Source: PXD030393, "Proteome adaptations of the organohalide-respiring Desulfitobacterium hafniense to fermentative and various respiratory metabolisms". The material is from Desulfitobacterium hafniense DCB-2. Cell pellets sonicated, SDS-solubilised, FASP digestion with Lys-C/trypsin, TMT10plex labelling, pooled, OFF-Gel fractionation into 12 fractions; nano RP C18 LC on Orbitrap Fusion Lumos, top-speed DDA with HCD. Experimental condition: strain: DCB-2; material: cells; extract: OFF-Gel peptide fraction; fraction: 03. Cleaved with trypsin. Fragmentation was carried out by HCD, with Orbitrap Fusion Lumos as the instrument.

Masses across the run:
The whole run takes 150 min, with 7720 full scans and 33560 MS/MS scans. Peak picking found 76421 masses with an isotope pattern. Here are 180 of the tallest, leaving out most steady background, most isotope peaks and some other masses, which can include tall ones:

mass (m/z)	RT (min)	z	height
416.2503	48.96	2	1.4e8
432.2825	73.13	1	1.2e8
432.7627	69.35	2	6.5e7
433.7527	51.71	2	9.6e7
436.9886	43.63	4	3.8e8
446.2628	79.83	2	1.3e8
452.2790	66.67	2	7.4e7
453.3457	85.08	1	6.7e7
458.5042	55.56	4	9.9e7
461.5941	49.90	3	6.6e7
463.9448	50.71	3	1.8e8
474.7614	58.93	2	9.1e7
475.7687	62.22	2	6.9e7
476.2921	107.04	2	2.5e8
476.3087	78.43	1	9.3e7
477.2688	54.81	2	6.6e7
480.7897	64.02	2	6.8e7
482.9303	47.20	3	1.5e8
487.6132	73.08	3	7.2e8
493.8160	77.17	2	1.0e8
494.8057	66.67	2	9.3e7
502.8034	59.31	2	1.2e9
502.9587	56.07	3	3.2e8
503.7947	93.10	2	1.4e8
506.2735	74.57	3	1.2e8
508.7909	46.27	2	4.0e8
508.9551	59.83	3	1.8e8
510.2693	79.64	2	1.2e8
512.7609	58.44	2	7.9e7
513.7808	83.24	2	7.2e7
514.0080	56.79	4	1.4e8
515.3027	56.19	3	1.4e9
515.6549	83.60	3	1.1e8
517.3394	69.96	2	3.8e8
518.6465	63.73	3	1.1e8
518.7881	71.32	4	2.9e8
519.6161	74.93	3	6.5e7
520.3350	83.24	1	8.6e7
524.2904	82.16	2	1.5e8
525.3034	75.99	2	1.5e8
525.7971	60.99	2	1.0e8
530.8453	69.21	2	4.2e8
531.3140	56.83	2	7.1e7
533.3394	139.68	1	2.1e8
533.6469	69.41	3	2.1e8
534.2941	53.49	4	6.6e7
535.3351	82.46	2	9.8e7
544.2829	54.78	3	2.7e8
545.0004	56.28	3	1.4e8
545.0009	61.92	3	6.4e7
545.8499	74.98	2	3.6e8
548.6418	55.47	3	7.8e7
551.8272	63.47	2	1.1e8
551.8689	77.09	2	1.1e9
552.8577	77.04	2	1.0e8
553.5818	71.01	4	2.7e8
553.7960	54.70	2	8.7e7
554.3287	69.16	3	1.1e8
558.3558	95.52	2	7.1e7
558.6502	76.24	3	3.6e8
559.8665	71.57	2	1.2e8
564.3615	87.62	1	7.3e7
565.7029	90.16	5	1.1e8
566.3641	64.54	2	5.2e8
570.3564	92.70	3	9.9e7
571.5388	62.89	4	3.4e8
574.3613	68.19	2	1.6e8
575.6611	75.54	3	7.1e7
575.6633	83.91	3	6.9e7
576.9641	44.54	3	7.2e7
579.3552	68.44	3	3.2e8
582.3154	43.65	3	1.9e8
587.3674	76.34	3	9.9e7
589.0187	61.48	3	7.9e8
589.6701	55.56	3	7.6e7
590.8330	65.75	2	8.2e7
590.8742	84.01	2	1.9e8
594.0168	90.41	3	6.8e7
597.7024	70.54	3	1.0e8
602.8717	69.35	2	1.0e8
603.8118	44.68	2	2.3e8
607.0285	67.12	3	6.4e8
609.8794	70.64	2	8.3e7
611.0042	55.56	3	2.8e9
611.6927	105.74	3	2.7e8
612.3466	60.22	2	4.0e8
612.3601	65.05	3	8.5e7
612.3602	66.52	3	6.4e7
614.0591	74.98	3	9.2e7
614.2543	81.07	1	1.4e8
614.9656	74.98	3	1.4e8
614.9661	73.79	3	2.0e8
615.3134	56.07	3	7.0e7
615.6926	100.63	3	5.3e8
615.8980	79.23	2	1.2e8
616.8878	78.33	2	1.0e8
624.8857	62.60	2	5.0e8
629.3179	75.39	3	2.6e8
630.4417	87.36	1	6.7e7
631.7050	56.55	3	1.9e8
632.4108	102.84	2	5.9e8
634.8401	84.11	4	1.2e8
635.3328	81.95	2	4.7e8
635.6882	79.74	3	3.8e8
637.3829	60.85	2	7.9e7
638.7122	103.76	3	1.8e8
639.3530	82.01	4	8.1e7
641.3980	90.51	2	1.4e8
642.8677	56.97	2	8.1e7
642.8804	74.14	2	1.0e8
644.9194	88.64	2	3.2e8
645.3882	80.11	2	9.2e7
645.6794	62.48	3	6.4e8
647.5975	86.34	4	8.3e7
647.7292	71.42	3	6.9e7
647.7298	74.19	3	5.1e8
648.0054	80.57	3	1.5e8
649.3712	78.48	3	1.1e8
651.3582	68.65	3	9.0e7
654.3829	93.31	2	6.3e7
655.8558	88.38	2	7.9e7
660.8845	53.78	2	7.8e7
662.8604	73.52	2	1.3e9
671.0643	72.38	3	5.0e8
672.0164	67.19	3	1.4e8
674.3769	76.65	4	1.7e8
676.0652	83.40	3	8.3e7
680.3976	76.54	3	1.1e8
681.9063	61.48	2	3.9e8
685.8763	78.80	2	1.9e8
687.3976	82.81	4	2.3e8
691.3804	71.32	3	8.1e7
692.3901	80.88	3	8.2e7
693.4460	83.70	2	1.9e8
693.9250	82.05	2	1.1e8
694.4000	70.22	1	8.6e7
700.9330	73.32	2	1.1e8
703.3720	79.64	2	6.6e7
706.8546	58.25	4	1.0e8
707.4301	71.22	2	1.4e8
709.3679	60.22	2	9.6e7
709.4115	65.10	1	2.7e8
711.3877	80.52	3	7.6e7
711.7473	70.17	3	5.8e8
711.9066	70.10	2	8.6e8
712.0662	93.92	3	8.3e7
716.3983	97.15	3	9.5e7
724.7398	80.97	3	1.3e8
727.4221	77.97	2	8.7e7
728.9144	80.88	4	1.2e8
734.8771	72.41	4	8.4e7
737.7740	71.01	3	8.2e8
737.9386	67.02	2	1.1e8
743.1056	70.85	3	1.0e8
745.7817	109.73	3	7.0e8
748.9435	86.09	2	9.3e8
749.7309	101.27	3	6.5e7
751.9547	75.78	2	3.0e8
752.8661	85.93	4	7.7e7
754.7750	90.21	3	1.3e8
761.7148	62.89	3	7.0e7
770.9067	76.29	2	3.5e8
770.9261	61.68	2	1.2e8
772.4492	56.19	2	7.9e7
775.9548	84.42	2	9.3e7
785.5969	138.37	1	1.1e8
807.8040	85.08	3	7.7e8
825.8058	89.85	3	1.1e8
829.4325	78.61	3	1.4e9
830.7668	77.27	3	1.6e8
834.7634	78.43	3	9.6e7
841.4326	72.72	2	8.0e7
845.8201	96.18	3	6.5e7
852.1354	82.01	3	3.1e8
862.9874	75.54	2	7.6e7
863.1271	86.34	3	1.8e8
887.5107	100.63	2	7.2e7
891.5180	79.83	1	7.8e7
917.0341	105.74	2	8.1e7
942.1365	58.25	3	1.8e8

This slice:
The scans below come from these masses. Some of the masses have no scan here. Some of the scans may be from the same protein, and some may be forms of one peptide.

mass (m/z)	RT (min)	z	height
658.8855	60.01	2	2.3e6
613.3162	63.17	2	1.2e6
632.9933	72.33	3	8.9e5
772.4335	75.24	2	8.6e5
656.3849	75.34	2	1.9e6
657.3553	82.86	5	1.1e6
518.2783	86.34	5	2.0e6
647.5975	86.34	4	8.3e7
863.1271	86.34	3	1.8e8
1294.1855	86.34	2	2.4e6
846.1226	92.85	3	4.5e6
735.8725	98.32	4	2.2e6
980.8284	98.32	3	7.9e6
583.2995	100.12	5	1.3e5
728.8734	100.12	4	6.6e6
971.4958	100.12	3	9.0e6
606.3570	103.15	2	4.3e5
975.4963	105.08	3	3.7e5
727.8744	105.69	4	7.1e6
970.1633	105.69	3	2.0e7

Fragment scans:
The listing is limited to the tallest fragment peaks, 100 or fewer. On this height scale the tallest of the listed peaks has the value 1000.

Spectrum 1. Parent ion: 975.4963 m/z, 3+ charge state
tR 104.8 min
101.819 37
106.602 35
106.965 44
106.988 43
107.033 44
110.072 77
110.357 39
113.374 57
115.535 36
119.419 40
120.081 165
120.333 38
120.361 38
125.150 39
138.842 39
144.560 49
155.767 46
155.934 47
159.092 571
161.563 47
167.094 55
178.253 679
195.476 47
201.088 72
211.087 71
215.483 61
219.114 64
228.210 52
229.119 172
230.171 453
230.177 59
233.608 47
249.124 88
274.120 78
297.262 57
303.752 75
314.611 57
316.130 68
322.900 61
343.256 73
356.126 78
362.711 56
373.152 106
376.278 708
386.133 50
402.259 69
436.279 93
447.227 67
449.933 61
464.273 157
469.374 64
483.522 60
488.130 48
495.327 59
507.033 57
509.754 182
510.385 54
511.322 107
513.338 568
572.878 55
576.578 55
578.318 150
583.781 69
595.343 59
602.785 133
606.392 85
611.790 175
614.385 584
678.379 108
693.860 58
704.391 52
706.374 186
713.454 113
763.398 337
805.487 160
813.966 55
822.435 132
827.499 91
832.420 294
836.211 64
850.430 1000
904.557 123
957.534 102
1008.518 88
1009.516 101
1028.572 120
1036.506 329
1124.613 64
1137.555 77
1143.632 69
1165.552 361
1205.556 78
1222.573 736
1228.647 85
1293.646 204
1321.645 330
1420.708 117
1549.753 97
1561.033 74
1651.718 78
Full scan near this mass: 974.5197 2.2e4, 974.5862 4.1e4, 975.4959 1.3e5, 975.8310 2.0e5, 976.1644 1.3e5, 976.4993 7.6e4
Identified fragments: -
ID: not identified

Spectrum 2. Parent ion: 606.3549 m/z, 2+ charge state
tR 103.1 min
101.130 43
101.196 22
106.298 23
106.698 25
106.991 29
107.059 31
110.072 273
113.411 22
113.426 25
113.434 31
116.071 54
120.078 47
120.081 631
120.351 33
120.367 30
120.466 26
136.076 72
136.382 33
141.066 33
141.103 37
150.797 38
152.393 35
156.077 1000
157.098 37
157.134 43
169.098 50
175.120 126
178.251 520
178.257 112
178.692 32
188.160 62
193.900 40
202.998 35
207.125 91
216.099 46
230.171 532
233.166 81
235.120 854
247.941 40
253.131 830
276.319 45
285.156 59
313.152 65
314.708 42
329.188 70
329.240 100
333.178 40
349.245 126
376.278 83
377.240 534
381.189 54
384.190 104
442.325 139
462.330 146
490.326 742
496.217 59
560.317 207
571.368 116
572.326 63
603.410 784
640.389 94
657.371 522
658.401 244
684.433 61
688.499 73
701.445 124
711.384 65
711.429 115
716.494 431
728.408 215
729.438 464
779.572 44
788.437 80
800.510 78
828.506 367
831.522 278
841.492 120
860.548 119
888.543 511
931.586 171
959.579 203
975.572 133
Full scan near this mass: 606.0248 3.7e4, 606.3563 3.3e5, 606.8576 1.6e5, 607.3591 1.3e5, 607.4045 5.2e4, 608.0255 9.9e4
Identified fragments: 110.072 H immonium, 120.081 F immonium, 141.103 int AP-CO, 156.077 y_1, 169.098 int AP, 230.171 intact tag, 235.120 y_2-H2O, 253.131 y_2, 349.245 a_1, 377.240 b_1, 381.189 y_4, 462.330 a_2, 490.326 b_2, 496.217 y_5, 603.410 b_3, 688.499 a_4, 716.494 b_4, 831.522 b_5, 860.548 a_6, 888.543 b_6, 931.586 a_7, 959.579 b_7
ID: (+229.16)-FILLDGAPH
Match probability: 99%

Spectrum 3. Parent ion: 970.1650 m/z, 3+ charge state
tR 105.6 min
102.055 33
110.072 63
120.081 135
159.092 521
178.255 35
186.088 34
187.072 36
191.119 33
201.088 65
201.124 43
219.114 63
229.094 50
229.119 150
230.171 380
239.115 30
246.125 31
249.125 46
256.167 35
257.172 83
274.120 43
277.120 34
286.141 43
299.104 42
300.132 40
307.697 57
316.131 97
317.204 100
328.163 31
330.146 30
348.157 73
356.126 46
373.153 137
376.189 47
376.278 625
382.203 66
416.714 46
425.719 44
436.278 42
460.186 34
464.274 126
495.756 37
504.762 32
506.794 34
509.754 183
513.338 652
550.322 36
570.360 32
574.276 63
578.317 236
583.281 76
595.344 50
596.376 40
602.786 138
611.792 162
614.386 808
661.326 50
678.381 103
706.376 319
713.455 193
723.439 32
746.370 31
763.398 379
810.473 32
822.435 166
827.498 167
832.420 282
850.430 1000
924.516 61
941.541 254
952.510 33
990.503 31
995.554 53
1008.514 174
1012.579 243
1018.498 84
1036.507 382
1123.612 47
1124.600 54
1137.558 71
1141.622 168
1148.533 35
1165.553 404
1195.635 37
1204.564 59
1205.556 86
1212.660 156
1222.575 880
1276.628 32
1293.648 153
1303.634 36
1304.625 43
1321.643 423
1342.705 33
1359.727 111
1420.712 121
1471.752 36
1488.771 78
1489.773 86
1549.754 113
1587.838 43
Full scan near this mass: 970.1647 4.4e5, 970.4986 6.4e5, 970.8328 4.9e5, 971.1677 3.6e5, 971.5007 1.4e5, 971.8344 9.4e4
Identified fragments: 102.055 E immonium, 110.072 H immonium, 120.081 F immonium, 159.092 W immonium, 186.088 int QG, 187.072 int EG, 191.119 int FA-CO, 201.088 int AE, 201.124 int VT, 219.114 int FA, 229.094 int NN, 229.119 int VE, 230.171 intact tag, 239.115 int TH, 246.125 int SW-CO, 249.125 int EF-CO, 256.167 int GVV, 257.172 y_2(2+), 274.120 int SW, 277.120 int EF, 286.141 int EGV, 300.132 int NQG, 307.697 y_3(2+), 316.131 int WE, 317.204 b_1, 328.163 int NNV, 330.146 int EFA-H2O, 348.157 int EFA, 373.153 int WEG, 376.189 int VEF, 376.278 y_1, 436.278 a_2, 460.186 int GSWE, 464.274 b_2, 506.794 y_7(2+), 513.338 y_2, 550.322 a_3, 578.317 b_3, 596.376 y_3-H2O, 614.386 y_3, 678.381 a_4, 706.376 b_4, 713.455 y_4, 746.370 b_5-NH3, 763.398 b_5, 810.473 y_5-NH3, 822.435 a_6, 827.498 y_5, 832.420 b_6-H2O, 850.430 b_6, 924.516 y_6-NH3, 941.541 y_6, 995.554 y_7-NH3, 1008.514 a_7, 1012.579 y_7, 1018.498 b_7-H2O, 1036.507 b_7, 1123.612 y_8-H2O, 1124.600 y_8-NH3, 1137.558 a_8, 1141.622 y_8, 1148.533 b_8-NH3, 1165.553 b_8, 1195.635 y_9-NH3, 1204.564 b_9-H2O, 1205.556 b_9-NH3, 1212.660 y_9, 1222.575 b_9, 1293.648 a_10, 1303.634 b_10-H2O, 1304.625 b_10-NH3, 1321.643 b_10, 1342.705 y_10-NH3, 1359.727 y_10, 1420.712 b_11, 1471.752 y_11-NH3, 1488.771 y_11, 1489.773 y_11 isotope, 1549.754 b_12, 1587.838 y_12
ID: (+229.16)-SFNQGSWEGVVEFAEANNVTHK(+229.16)
Match probability: 99%

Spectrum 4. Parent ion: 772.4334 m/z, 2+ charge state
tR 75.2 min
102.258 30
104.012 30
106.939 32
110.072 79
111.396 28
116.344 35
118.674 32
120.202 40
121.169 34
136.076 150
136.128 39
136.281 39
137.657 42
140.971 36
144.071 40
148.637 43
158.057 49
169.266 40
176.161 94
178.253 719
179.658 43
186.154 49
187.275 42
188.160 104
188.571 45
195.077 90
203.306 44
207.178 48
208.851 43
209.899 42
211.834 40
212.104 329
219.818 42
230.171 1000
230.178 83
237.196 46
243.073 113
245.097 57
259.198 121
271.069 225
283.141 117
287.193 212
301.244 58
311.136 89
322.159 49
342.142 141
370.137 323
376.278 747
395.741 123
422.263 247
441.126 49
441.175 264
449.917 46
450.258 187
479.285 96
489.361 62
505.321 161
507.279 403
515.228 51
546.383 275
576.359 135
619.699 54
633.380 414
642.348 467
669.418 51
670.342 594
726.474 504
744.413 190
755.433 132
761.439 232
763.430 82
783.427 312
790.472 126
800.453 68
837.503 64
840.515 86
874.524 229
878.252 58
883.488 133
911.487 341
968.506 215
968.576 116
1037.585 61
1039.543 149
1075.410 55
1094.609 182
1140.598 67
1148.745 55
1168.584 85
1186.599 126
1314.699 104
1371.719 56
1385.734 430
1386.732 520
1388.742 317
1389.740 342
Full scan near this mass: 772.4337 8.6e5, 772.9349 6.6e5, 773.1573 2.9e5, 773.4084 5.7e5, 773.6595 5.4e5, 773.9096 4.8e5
Identified fragments: 136.076 Y immonium, 230.171 intact tag, 259.198 a_1, 287.193 b_1, 376.278 y_1, 422.263 a_2, 450.258 b_2, 479.285 a_3, 505.321 y_2, 507.279 b_3, 576.359 y_3, 633.380 y_4, 642.348 a_4, 670.342 b_4, 744.413 y_5-NH3, 755.433 a_5, 761.439 y_5, 763.430 prec-H2O(2+), 783.427 b_5, 874.524 y_6, 883.488 a_6, 911.487 b_6, 968.506 b_7, 1037.585 y_7, 1039.543 b_8, 1094.609 y_8, 1140.598 a_9, 1168.584 b_9
ID: (+229.16)-GYGYLQGAEK(+229.16)
Match probability: 99%

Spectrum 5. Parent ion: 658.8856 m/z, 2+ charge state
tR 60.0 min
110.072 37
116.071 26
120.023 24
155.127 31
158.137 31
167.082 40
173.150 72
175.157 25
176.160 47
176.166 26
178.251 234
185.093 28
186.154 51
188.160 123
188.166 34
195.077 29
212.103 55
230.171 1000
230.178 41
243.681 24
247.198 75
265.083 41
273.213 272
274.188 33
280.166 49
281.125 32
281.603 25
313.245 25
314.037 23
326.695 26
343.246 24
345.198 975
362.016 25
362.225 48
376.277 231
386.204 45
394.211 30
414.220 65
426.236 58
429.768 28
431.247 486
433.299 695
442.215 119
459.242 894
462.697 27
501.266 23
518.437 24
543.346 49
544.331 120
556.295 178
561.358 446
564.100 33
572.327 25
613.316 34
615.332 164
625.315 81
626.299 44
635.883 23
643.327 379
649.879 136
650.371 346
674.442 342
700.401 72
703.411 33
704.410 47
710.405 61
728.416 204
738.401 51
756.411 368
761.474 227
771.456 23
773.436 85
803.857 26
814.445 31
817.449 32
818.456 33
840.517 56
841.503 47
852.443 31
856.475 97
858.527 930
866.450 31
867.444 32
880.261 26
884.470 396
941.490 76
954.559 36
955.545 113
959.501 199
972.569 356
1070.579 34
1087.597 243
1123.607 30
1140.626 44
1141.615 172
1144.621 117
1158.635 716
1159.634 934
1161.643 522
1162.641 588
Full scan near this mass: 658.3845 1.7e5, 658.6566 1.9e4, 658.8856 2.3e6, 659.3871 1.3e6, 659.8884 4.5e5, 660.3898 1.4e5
Identified fragments: 167.082 int PS-H2O, 185.093 int PS, 212.103 int NP, 230.171 intact tag, 345.198 b_1, 376.277 y_1, 386.204 int SLQG, 426.236 int PSLQ, 429.768 y_6(2+), 431.247 a_2, 433.299 y_2, 442.215 b_2-NH3, 459.242 b_2, 543.346 y_3-H2O, 544.331 y_3-NH3, 556.295 b_3, 561.358 y_3, 615.332 a_4, 625.315 b_4-H2O, 626.299 b_4-NH3, 643.327 b_4, 649.879 prec-H2O(2+), 650.371 prec-NH3(2+), 674.442 y_4, 728.416 a_5, 738.401 b_5-H2O, 756.411 b_5, 761.474 y_5, 840.517 y_6-H2O, 841.503 y_6-NH3, 856.475 a_6, 858.527 y_6, 867.444 b_6-NH3, 884.470 b_6, 941.490 b_7, 954.559 y_7-H2O, 955.545 y_7-NH3, 972.569 y_7
ID: (+229.16)-DNPSLQGK(+229.16)
Match probability: 99%

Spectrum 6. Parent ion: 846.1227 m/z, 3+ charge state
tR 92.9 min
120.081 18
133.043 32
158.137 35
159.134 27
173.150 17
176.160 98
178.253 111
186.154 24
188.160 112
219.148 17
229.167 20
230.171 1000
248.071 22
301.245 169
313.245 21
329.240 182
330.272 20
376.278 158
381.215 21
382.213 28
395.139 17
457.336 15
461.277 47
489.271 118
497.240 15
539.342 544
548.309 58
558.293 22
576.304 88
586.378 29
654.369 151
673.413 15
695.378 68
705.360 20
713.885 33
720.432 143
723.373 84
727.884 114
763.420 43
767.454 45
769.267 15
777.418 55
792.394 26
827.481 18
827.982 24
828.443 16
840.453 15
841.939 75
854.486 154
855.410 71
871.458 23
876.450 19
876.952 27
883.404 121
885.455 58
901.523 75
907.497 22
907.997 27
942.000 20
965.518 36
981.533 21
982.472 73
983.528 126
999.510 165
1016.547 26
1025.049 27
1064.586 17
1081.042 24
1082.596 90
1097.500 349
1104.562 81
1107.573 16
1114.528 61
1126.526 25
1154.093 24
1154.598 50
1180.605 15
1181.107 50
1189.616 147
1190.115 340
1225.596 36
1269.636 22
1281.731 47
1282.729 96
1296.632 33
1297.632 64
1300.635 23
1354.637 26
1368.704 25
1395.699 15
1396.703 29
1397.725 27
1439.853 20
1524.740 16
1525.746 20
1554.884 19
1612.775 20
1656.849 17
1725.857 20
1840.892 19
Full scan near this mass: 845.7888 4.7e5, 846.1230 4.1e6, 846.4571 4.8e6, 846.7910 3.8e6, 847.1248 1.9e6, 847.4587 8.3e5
Identified fragments: 120.081 F immonium, 133.043 C(cam) immonium, 230.171 intact tag, 248.071 int C(+57.02)S, 301.245 a_1, 329.240 b_1, 376.278 y_1, 395.139 int C(+57.02)SF, 457.336 int K(+229.16)V, 461.277 a_2, 489.271 b_2, 539.342 y_2, 548.309 a_3, 558.293 b_3-H2O, 576.304 b_3, 586.378 int K(+229.16)VE, 654.369 y_3, 673.413 int K(+229.16)VES, 695.378 a_4, 705.360 b_4-H2O, 720.432 y_8(2+), 723.373 b_4, 727.884 b_8(2+), 767.454 y_4, 777.418 b_9(2+), 827.481 y_10(2+), 827.982 y_10(2+) isotope, 840.453 prec-NH3(3+), 841.939 b_10(2+), 854.486 y_5, 855.410 a_5, 876.450 b_11-H2O(2+), 876.952 b_11-H2O(2+) isotope, 883.404 b_5, 885.455 b_11(2+), 907.497 y_11(2+), 907.997 y_11(2+) isotope, 942.000 b_12(2+), 965.518 y_6-H2O, 982.472 b_6, 983.528 y_6, 999.510 b_13(2+), 1064.586 y_7-H2O, 1081.042 b_14(2+), 1082.596 y_7, 1097.500 b_7, 1104.562 y_14(2+), 1439.853 y_8, 1554.884 y_9
ID: (+229.16)-VC(+57.02)SFC(+57.02)VDK(+229.16)VESIDYK(+229.16)
Match probability: 99%

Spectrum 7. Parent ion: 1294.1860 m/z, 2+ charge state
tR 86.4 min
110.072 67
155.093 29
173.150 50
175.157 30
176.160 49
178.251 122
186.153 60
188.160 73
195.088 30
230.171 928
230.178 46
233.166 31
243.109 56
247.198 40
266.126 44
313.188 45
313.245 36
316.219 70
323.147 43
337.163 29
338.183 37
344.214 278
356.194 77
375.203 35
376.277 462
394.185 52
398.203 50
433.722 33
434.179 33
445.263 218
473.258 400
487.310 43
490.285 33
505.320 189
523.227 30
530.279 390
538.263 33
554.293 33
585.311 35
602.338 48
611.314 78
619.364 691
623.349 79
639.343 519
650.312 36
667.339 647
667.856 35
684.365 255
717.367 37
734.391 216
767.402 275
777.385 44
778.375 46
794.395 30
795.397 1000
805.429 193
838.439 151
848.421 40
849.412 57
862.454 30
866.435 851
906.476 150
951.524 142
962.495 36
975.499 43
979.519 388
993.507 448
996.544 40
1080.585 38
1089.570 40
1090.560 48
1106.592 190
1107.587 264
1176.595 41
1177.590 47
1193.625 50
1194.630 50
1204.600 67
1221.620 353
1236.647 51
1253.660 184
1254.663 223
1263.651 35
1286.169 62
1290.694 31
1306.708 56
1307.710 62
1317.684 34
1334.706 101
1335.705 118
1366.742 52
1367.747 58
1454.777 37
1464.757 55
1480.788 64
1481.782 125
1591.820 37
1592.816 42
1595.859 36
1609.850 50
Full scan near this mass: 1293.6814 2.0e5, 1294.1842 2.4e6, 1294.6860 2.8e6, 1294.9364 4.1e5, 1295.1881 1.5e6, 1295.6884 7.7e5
Identified fragments: 110.072 H immonium, 195.088 int GH, 230.171 intact tag, 243.109 int QN, 266.126 int HQ, 313.188 int QAI, 316.219 a_1, 323.147 int GHQ, 337.163 int HQA, 344.214 b_1, 356.194 int IQN, 375.203 int NIF, 376.277 y_1, 394.185 int GHQA, 445.263 a_2, 473.258 b_2, 487.310 y_2-H2O, 505.320 y_2, 530.279 b_3, 602.338 y_3-NH3, 611.314 b_9(2+), 619.364 y_3, 639.343 a_4, 650.312 b_4-NH3, 667.339 b_4, 667.856 b_10(2+), 717.367 y_4-NH3, 734.391 y_4, 767.402 a_5, 777.385 b_5-H2O, 778.375 b_5-NH3, 795.397 b_5, 805.429 y_5, 838.439 a_6, 848.421 b_6-H2O, 849.412 b_6-NH3, 866.435 b_6, 906.476 y_6, 951.524 a_7, 962.495 b_7-NH3, 975.499 y_7-H2O, 979.519 b_7, 993.507 y_7, 1089.570 b_8-H2O, 1090.560 b_8-NH3, 1106.592 y_8, 1107.587 b_8, 1193.625 a_9, 1194.630 a_9 isotope, 1204.600 b_9-NH3, 1221.620 b_9, 1253.660 y_9, 1254.663 y_9 isotope, 1306.708 a_10, 1307.710 a_10 isotope, 1317.684 b_10-NH3, 1334.706 b_10, 1335.705 b_10 isotope, 1366.742 y_10, 1367.747 y_10 isotope, 1464.757 b_11-NH3, 1480.788 y_11, 1481.782 b_11, 1591.820 y_12-NH3, 1592.816 y_12-NH3 isotope
ID: (+229.16)-NEGHQAIQNIFISTADNEK(+229.16)
Match probability: 99%

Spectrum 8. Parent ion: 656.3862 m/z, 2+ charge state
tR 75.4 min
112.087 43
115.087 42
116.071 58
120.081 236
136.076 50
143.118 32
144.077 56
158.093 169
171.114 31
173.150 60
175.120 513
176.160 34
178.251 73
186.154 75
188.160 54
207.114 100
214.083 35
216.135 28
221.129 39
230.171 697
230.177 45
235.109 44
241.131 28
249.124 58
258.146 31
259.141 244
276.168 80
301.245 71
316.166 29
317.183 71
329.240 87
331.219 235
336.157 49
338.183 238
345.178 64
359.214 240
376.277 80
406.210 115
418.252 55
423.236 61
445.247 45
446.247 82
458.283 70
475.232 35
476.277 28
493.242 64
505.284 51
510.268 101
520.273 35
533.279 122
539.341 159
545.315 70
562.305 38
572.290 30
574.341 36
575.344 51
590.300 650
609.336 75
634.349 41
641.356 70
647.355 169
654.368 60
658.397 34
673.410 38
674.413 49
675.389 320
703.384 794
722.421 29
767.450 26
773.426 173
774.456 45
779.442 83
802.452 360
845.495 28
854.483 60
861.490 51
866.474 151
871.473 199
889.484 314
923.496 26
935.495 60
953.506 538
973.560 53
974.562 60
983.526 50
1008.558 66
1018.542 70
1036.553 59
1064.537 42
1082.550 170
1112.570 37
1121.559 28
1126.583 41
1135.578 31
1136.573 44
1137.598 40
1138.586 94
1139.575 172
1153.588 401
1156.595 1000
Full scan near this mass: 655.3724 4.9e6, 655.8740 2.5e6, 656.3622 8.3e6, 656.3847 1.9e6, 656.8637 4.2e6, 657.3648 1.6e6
Compared with scan 6, this peptide measures about 1224.59 Da lighter. Recurring here: that scan's b_1, y_1, y_2, y_3, y_4, y_5 and y_6.
Identified fragments: 136.076 Y immonium, 230.171 intact tag, 301.245 a_1, 329.240 b_1, 376.277 y_1, 458.283 b_2, 539.341 y_2, 545.315 b_3, 654.368 y_3, 658.397 b_4, 767.450 y_4, 773.426 b_5, 854.483 y_5, 983.526 y_6
ID: (+229.16)-VESIDYK(+229.16)
Match probability: 90%

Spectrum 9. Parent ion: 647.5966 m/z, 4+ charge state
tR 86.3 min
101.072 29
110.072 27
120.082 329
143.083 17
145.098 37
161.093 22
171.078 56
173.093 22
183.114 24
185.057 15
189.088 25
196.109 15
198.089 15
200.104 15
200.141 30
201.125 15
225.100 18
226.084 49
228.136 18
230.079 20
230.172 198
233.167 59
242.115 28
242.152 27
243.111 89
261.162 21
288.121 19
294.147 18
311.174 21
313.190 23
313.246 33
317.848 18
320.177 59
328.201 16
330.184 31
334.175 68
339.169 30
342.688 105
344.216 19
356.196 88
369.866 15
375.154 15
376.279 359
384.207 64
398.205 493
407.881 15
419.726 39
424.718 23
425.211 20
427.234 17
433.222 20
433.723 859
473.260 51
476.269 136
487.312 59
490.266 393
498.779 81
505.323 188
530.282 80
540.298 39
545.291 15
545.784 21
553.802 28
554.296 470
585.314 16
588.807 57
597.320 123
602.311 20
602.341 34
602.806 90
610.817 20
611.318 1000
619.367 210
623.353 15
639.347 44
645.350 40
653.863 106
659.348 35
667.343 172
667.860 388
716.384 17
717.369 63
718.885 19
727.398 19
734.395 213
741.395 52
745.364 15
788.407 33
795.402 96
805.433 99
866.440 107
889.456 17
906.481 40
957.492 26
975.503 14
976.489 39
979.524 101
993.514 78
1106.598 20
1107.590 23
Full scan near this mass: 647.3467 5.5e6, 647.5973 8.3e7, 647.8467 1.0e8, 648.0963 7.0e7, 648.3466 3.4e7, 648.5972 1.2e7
The same neutral mass as scan 7, at another charge and at about the same time. Shared peaks include that scan's y_1, y_2, y_3, y_4, y_5, y_6, y_7 and y_8.
Identified fragments: 101.072 Q immonium, 110.072 H immonium, 120.082 F immonium, 145.098 int TA-CO, 161.093 int ST-CO, 171.078 int ST-H2O, 173.093 int TA, 183.114 int IS-H2O, 189.088 int ST, 200.104 int QA, 200.141 int NI-CO, 201.125 int IS, 228.136 int NI, 230.079 int DN, 230.172 intact tag, 233.167 int IF-CO, 242.152 int IQ, 243.111 int QN, 261.162 int IF, 288.121 int TAD, 313.190 int QAI, 334.175 b_4(2+), 344.216 b_1, 356.196 int IQN, 375.154 int STAD, 376.279 y_1, 398.205 b_5(2+), 424.718 b_6-H2O(2+), 425.211 b_6-NH3(2+), 427.234 int AIQN, 433.723 b_6(2+), 473.260 b_2, 487.312 y_2-H2O, 490.266 b_7(2+), 505.323 y_2, 530.282 b_3, 545.291 b_8-H2O(2+), 545.784 b_8-NH3(2+), 553.802 y_8(2+), 554.296 b_8(2+), 602.311 b_9-H2O(2+), 602.341 y_3-NH3, 602.806 b_9-NH3(2+), 611.318 b_9(2+), 619.367 y_3, 639.347 a_4, 659.348 b_10-NH3(2+), 667.343 b_4, 667.860 b_10(2+), 716.384 y_4-H2O, 717.369 y_4-NH3, 734.395 y_4, 741.395 b_11(2+), 788.407 y_5-NH3, 795.402 b_5, 805.433 y_5, 866.440 b_6, 889.456 y_6-NH3, 906.481 y_6, 975.503 y_7-H2O, 976.489 y_7-NH3, 979.524 b_7, 993.514 y_7, 1106.598 y_8, 1107.590 b_8
ID: (+229.16)-NEGHQAIQNIFISTADNEK(+229.16)
Match probability: 99%

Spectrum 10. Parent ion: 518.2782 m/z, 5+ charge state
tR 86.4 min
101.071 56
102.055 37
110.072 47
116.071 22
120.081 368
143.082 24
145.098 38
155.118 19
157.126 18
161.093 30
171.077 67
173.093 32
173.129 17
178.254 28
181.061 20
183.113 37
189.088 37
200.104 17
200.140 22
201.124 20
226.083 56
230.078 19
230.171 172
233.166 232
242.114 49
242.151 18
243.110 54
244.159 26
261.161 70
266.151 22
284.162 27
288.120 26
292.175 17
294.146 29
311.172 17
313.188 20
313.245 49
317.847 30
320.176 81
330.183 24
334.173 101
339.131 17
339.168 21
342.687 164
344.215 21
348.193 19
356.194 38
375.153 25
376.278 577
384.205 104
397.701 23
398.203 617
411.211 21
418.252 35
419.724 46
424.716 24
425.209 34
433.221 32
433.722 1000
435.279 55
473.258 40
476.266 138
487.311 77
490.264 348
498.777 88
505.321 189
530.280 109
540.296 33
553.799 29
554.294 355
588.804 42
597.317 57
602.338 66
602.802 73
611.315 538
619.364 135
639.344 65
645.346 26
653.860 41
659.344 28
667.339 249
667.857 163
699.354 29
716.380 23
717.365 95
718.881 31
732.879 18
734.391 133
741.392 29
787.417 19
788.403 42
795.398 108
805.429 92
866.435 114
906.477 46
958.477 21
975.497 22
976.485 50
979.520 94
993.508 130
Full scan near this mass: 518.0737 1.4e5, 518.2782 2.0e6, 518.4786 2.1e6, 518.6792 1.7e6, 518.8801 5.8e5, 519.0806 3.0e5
Same neutral mass as scan 9, at another charge and at about the same time. Shared peaks include that scan's y_1, y_2, y_3, y_4, y_5, y_6, y_7 and y_8(2+).
Identified fragments: 101.071 Q immonium, 102.055 E immonium, 110.072 H immonium, 120.081 F immonium, 145.098 int TA-CO, 161.093 int ST-CO, 171.077 int ST-H2O, 173.093 int TA, 173.129 int IS-CO, 183.113 int IS-H2O, 189.088 int ST, 200.104 int QA, 201.124 int IS, 230.078 int DN, 230.171 intact tag, 233.166 int IF-CO, 242.151 int IQ, 243.110 int QN, 244.159 y_2-H2O(2+), 261.161 int IF, 288.120 int TAD, 313.188 int QAI, 330.183 int FIS-H2O, 334.173 b_4(2+), 344.215 b_1, 348.193 int FIS, 356.194 int IQN, 375.153 int STAD, 376.278 y_1, 398.203 b_5(2+), 424.716 b_6-H2O(2+), 425.209 b_6-NH3(2+), 433.722 b_6(2+), 473.258 b_2, 487.311 y_2-H2O, 490.264 b_7(2+), 505.321 y_2, 530.280 b_3, 553.799 y_8(2+), 554.294 b_8(2+), 602.338 y_3-NH3, 602.802 b_9-NH3(2+), 611.315 b_9(2+), 619.364 y_3, 639.344 a_4, 659.344 b_10-NH3(2+), 667.339 b_4, 667.857 b_10(2+), 716.380 y_4-H2O, 717.365 y_4-NH3, 732.879 b_11-NH3(2+), 734.391 y_4, 741.392 b_11(2+), 787.417 y_5-H2O, 788.403 y_5-NH3, 795.398 b_5, 805.429 y_5, 866.435 b_6, 906.477 y_6, 975.497 y_7-H2O, 976.485 y_7-NH3, 979.520 b_7, 993.508 y_7
ID: (+229.16)-NEGHQAIQNIFISTADNEK(+229.16)
Match probability: 99%

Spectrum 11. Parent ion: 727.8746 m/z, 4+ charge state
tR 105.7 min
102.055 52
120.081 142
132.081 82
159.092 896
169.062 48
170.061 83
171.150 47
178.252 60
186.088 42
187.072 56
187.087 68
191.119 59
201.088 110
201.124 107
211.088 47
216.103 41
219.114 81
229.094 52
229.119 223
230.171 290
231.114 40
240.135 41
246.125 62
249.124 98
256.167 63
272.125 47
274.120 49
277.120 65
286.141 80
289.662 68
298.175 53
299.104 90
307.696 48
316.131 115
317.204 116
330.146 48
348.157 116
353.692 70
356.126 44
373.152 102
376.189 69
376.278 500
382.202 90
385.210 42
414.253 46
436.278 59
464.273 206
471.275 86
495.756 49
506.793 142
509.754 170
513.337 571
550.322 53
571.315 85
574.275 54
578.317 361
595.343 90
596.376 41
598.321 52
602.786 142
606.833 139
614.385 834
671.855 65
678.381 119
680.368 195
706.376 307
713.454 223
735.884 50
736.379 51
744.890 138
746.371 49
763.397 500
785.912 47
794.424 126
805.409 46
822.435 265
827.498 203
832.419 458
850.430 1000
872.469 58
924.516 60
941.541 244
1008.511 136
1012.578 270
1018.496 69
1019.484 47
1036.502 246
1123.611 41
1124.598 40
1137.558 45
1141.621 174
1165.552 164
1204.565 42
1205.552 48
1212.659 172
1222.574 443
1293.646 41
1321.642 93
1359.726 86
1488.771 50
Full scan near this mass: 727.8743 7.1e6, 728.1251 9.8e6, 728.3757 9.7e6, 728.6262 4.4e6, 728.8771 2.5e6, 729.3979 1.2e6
Same neutral mass as scan 3, in a different charge state and at about the same time. Shared peaks include that scan's y_5, y_6, y_7, y_7(2+), y_8, y_9, y_10 and y_11.
Identified fragments: 102.055 E immonium, 120.081 F immonium, 159.092 W immonium, 169.062 int EG-H2O, 186.088 int QG, 187.072 int EG, 191.119 int FA-CO, 201.088 int AE, 201.124 int VT, 219.114 int FA, 229.094 int NN, 229.119 int VE, 230.171 intact tag, 246.125 int SW-CO, 249.124 int EF-CO, 256.167 int GVV, 272.125 int AEA, 274.120 int SW, 277.120 int EF, 286.141 int EGV, 307.696 y_3(2+), 316.131 int WE, 317.204 b_1, 330.146 int EFA-H2O, 348.157 int EFA, 373.152 int WEG, 376.189 int VEF, 376.278 y_1, 385.210 int EGVV, 414.253 y_5(2+), 436.278 a_2, 464.273 b_2, 471.275 y_6(2+), 506.793 y_7(2+), 513.337 y_2, 550.322 a_3, 571.315 y_8(2+), 578.317 b_3, 596.376 y_3-H2O, 598.321 y_9-NH3(2+), 606.833 y_9(2+), 614.385 y_3, 671.855 y_10-NH3(2+), 678.381 a_4, 680.368 y_10(2+), 706.376 b_4, 713.454 y_4, 735.884 y_11-H2O(2+), 736.379 y_11-NH3(2+), 744.890 y_11(2+), 746.371 b_5-NH3, 763.397 b_5, 785.912 y_12-NH3(2+), 794.424 y_12(2+), 822.435 a_6, 827.498 y_5, 832.419 b_6-H2O, 850.430 b_6, 872.469 y_14(2+), 924.516 y_6-NH3, 941.541 y_6, 1008.511 a_7, 1012.578 y_7, 1018.496 b_7-H2O, 1019.484 b_7-NH3, 1036.502 b_7, 1123.611 y_8-H2O, 1124.598 y_8-NH3, 1137.558 a_8, 1141.621 y_8, 1165.552 b_8, 1204.565 b_9-H2O, 1205.552 b_9-NH3, 1212.659 y_9, 1222.574 b_9, 1293.646 a_10, 1321.642 b_10, 1359.726 y_10, 1488.771 y_11
ID: (+229.16)-SFNQGSWEGVVEFAEANNVTHK(+229.16)
Match probability: 99%

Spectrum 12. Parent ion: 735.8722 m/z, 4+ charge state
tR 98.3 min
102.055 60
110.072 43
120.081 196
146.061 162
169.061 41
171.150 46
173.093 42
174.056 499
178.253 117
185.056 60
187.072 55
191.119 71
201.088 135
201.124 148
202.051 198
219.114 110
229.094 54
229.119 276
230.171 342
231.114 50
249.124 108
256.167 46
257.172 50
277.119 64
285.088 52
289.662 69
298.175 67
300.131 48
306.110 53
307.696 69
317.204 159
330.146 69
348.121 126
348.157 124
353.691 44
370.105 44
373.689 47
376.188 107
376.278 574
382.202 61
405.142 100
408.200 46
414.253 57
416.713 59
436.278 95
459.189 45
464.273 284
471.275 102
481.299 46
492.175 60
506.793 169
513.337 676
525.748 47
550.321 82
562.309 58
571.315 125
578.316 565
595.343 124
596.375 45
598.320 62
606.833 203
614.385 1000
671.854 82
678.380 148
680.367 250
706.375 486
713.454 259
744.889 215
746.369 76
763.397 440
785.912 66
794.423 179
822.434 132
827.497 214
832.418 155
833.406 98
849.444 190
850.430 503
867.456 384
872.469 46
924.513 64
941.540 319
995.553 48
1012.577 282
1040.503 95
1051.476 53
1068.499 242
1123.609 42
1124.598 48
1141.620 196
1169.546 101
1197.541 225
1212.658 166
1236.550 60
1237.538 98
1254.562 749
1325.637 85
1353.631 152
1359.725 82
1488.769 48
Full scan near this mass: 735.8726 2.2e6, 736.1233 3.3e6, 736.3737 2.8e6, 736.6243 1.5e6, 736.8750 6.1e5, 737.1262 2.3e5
Against scan 3, this peptide measures about 31.99 Da heavier. Shared peaks include scan 3's y_5, y_6, y_7, y_7(2+), y_8, y_9, y_10 and y_11. Shifted by that mass: that scan's b_7 to 1068.499, b_8 to 1197.541, b_9 to 1254.562, b_10 to 1353.631.
Identified fragments: 102.055 E immonium, 110.072 H immonium, 120.081 F immonium, 169.061 int EG-H2O, 173.093 int AE-CO, 187.072 int EG, 191.119 int FA-CO, 201.088 int AE, 201.124 int VT, 219.114 int FA, 229.094 int NN, 229.119 int VE, 230.171 intact tag, 249.124 int EF-CO, 256.167 int GVV, 257.172 y_2(2+), 277.119 int EF, 300.131 int NQG, 306.110 int SW(+31.99), 307.696 y_3(2+), 317.204 b_1, 330.146 int EFA-H2O, 348.121 int W(+31.99)E, 348.157 int EFA, 376.188 int VEF, 376.278 y_1, 405.142 int W(+31.99)EG, 414.253 y_5(2+), 436.278 a_2, 464.273 b_2, 471.275 y_6(2+), 492.175 int GSW(+31.99)E, 506.793 y_7(2+), 513.337 y_2, 550.321 a_3, 562.309 y_8-H2O(2+), 571.315 y_8(2+), 578.316 b_3, 596.375 y_3-H2O, 598.320 y_9-NH3(2+), 606.833 y_9(2+), 614.385 y_3, 671.854 y_10-NH3(2+), 678.380 a_4, 680.367 y_10(2+), 706.375 b_4, 713.454 y_4, 744.889 y_11(2+), 746.369 b_5-NH3, 763.397 b_5, 785.912 y_12-NH3(2+), 794.423 y_12(2+), 822.434 a_6, 827.497 y_5, 832.418 b_6-H2O, 833.406 b_6-NH3, 850.430 b_6, 872.469 y_14(2+), 924.513 y_6-NH3, 941.540 y_6, 995.553 y_7-NH3, 1012.577 y_7, 1040.503 a_7, 1051.476 b_7-NH3, 1068.499 b_7, 1123.609 y_8-H2O, 1124.598 y_8-NH3, 1141.620 y_8, 1169.546 a_8, 1197.541 b_8, 1212.658 y_9, 1236.550 b_9-H2O, 1237.538 b_9-NH3, 1254.562 b_9, 1325.637 a_10, 1353.631 b_10, 1359.725 y_10, 1488.769 y_11
ID: (+229.16)-SFNQGSW(+31.99)EGVVEFAEANNVTHK(+229.16)
Match probability: 90%

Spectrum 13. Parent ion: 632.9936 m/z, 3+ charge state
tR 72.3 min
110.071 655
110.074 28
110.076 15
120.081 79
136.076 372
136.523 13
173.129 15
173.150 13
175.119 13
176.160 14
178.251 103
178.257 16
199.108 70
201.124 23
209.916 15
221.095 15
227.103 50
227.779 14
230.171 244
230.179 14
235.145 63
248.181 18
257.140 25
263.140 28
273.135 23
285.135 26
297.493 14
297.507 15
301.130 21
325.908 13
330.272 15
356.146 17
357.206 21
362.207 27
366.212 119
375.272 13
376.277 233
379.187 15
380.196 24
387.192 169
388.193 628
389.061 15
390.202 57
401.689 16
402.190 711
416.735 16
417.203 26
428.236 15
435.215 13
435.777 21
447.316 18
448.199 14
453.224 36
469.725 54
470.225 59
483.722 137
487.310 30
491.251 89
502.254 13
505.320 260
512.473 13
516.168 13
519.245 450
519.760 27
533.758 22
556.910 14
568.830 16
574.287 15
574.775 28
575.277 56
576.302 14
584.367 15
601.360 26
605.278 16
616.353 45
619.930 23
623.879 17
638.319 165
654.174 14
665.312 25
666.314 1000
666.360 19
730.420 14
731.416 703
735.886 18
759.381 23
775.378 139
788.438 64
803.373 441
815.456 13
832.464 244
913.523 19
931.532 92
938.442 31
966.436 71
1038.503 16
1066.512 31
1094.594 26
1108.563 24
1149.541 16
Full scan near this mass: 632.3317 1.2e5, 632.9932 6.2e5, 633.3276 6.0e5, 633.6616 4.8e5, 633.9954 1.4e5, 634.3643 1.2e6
Identified fragments: 110.071 H immonium, 120.081 F immonium, 136.076 Y immonium, 173.129 int VT-CO, 199.108 int TP, 201.124 int VT, 227.103 int PE, 230.171 intact tag, 235.145 int YV-CO, 257.140 int FH-CO, 263.140 int YV, 273.135 int HY-CO, 285.135 int FH, 301.130 int HY, 356.146 int PEE, 357.206 y_4-H2O(2+), 362.207 a_1, 366.212 y_4(2+), 376.277 y_1, 390.202 b_1, 402.190 b_4(2+), 416.735 y_5(2+), 448.199 int FHY, 483.722 b_5(2+), 487.310 y_2-H2O, 491.251 a_2, 505.320 y_2, 519.245 b_2, 574.775 b_7-H2O(2+), 616.353 y_3-H2O, 638.319 a_3, 666.314 b_3, 731.416 y_4, 775.378 a_4, 803.373 b_4, 832.464 y_5, 913.523 y_6-H2O, 931.532 y_6, 938.442 a_5, 966.436 b_5, 1094.594 y_7
ID: (+229.16)-C(+57.02)EFHYVTPEEK(+229.16)
Match probability: 99%

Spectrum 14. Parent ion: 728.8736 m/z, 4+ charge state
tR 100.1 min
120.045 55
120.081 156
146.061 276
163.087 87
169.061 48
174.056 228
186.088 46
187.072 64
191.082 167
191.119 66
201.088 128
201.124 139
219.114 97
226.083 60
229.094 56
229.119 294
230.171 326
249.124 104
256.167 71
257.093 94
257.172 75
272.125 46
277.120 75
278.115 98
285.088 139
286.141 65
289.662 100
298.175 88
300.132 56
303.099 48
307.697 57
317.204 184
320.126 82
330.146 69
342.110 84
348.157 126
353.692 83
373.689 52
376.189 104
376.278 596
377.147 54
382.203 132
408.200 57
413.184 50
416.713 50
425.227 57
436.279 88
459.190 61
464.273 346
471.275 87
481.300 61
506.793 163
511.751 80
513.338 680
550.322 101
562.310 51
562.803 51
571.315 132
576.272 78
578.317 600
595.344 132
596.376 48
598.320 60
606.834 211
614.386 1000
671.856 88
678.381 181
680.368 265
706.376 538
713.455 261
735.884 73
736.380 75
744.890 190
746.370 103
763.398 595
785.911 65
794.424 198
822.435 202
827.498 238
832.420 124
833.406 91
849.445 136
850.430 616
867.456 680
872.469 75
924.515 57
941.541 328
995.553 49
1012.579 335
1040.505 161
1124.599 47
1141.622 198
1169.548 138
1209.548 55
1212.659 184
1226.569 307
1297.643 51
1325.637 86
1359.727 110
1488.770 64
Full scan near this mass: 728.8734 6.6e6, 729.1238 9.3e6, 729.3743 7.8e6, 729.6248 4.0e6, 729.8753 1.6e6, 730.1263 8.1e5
Against scan 3, the neutral mass is about 3.99 Da heavier. The peaks in common include scan 3's y_5, y_6, y_7, y_7(2+), y_8, y_9, y_10 and y_11. Shifted by that mass: scan 3's b_7 to 1040.505, b_8 to 1169.548, b_9 to 1226.569, b_10 to 1325.637.
Identified fragments: 120.081 F immonium, 169.061 int EG-H2O, 186.088 int QG, 187.072 int EG, 191.119 int FA-CO, 201.088 int AE, 201.124 int VT, 219.114 int FA, 229.094 int NN, 229.119 int VE, 230.171 intact tag, 249.124 int EF-CO, 256.167 int GVV, 257.172 y_2(2+), 272.125 int AEA, 277.120 int EF, 278.115 int SW(+3.99), 286.141 int EGV, 300.132 int NQG, 307.697 y_3(2+), 317.204 b_1, 320.126 int W(+3.99)E, 330.146 int EFA-H2O, 348.157 int EFA, 376.189 int VEF, 376.278 y_1, 377.147 int W(+3.99)EG, 436.279 a_2, 464.273 b_2, 471.275 y_6(2+), 506.793 y_7(2+), 513.338 y_2, 550.322 a_3, 562.310 y_8-H2O(2+), 562.803 y_8-NH3(2+), 571.315 y_8(2+), 578.317 b_3, 596.376 y_3-H2O, 598.320 y_9-NH3(2+), 606.834 y_9(2+), 614.386 y_3, 671.856 y_10-NH3(2+), 678.381 a_4, 680.368 y_10(2+), 706.376 b_4, 713.455 y_4, 735.884 y_11-H2O(2+), 736.380 y_18(3+), 744.890 y_11(2+), 746.370 b_5-NH3, 763.398 b_5, 785.911 y_12-NH3(2+), 794.424 y_12(2+), 822.435 a_6, 827.498 y_5, 832.420 b_6-H2O, 833.406 b_6-NH3, 850.430 b_6, 872.469 y_14(2+), 924.515 y_6-NH3, 941.541 y_6, 995.553 y_7-NH3, 1012.579 y_7, 1040.505 b_7, 1124.599 y_8-NH3, 1141.622 y_8, 1169.548 b_8, 1209.548 b_9-NH3, 1212.659 y_9, 1226.569 b_9, 1297.643 a_10, 1325.637 b_10, 1359.727 y_10, 1488.770 y_11
ID: (+229.16)-SFNQGSW(+3.99)EGVVEFAEANNVTHK(+229.16)
Match probability: 90%

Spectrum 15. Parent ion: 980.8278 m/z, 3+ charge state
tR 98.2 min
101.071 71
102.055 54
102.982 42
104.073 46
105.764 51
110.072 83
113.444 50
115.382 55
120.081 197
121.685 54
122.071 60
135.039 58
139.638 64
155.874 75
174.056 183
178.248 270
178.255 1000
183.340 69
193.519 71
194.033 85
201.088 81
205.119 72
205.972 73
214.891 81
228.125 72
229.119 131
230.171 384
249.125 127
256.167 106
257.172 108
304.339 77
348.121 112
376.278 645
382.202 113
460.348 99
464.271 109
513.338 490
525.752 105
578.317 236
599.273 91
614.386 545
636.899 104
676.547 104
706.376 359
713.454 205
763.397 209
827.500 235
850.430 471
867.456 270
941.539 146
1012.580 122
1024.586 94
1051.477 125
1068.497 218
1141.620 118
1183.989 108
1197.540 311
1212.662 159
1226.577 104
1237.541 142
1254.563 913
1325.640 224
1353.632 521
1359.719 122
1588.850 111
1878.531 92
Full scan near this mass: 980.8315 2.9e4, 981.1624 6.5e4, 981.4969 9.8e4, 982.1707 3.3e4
The same neutral mass as scan 12, at another charge and at about the same time. The peaks in common include scan 12's y_3, y_4, y_5, y_6, y_7, y_8, y_9 and y_10.
Identified fragments: 101.071 Q immonium, 102.055 E immonium, 110.072 H immonium, 120.081 F immonium, 201.088 int AE, 229.119 int VE, 230.171 intact tag, 256.167 int GVV, 257.172 y_2(2+), 348.121 int W(+31.99)E, 376.278 y_1, 464.271 b_2, 513.338 y_2, 578.317 b_3, 614.386 y_3, 706.376 b_4, 713.454 y_4, 763.397 b_5, 827.500 y_5, 850.430 b_6, 941.539 y_6, 1012.580 y_7, 1051.477 b_7-NH3, 1068.497 b_7, 1141.620 y_8, 1197.540 b_8, 1212.662 y_9, 1226.577 a_9, 1237.541 b_9-NH3, 1254.563 b_9, 1325.640 a_10, 1353.632 b_10, 1359.719 y_10
ID: (+229.16)-SFNQGSW(+31.99)EGVVEFAEANNVTHK(+229.16)
Match probability: 90%

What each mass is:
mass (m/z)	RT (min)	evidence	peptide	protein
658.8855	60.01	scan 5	(+229.16)-DNPSLQGK(+229.16)	Aminotransferase class I and II (B8FYP8)
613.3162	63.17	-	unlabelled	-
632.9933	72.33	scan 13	(+229.16)-C(+57.02)EFHYVTPEEK(+229.16)	2-dehydropantoate 2-reductase (B8G1D5)
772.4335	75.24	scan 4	(+229.16)-GYGYLQGAEK(+229.16)	Basic membrane lipoprotein (B8FSS9)
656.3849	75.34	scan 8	(+229.16)-VESIDYK(+229.16)	rpsR
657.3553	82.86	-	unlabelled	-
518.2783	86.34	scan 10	(+229.16)-NEGHQAIQNIFISTADNEK(+229.16)	Rubrerythrin (B8G1S6)
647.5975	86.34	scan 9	(+229.16)-NEGHQAIQNIFISTADNEK(+229.16)	Rubrerythrin (B8G1S6)
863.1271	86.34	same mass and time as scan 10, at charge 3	(+229.16)-NEGHQAIQNIFISTADNEK(+229.16)	Rubrerythrin (B8G1S6)
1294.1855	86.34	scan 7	(+229.16)-NEGHQAIQNIFISTADNEK(+229.16)	Rubrerythrin (B8G1S6)
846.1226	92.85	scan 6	(+229.16)-VC(+57.02)SFC(+57.02)VDK(+229.16)VESIDYK(+229.16)	rpsR
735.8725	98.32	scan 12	(+229.16)-SFNQGSW(+31.99)EGVVEFAEANNVTHK(+229.16)	Basic membrane lipoprotein (B8FSS9)
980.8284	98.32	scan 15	(+229.16)-SFNQGSW(+31.99)EGVVEFAEANNVTHK(+229.16)	Basic membrane lipoprotein (B8FSS9)
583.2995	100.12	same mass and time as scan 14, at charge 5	(+229.16)-SFNQGSW(+3.99)EGVVEFAEANNVTHK(+229.16)	Basic membrane lipoprotein (B8FSS9)
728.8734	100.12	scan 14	(+229.16)-SFNQGSW(+3.99)EGVVEFAEANNVTHK(+229.16)	Basic membrane lipoprotein (B8FSS9)
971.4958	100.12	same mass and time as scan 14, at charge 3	(+229.16)-SFNQGSW(+3.99)EGVVEFAEANNVTHK(+229.16)	Basic membrane lipoprotein (B8FSS9)
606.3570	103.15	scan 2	(+229.16)-FILLDGAPH	Basic membrane lipoprotein (B8FSS9)
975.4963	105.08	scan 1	unlabelled	-
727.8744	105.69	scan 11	(+229.16)-SFNQGSWEGVVEFAEANNVTHK(+229.16)	Basic membrane lipoprotein (B8FSS9)
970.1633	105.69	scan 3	(+229.16)-SFNQGSWEGVVEFAEANNVTHK(+229.16)	Basic membrane lipoprotein (B8FSS9)

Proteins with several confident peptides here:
- Scans 2, 3, 4, 11, 12, 14 and 15: 3 peptides of Basic membrane lipoprotein (Dhaf_2259, B8FSS9). These scans cover residues 59-80, 130-138 and 192-201 of its 394 residues.
- Scans 6 and 8: 2 peptides of Small ribosomal subunit protein bS18 (rpsR, Q24MB9). These scans cover residues 13-27 of its 76 residues.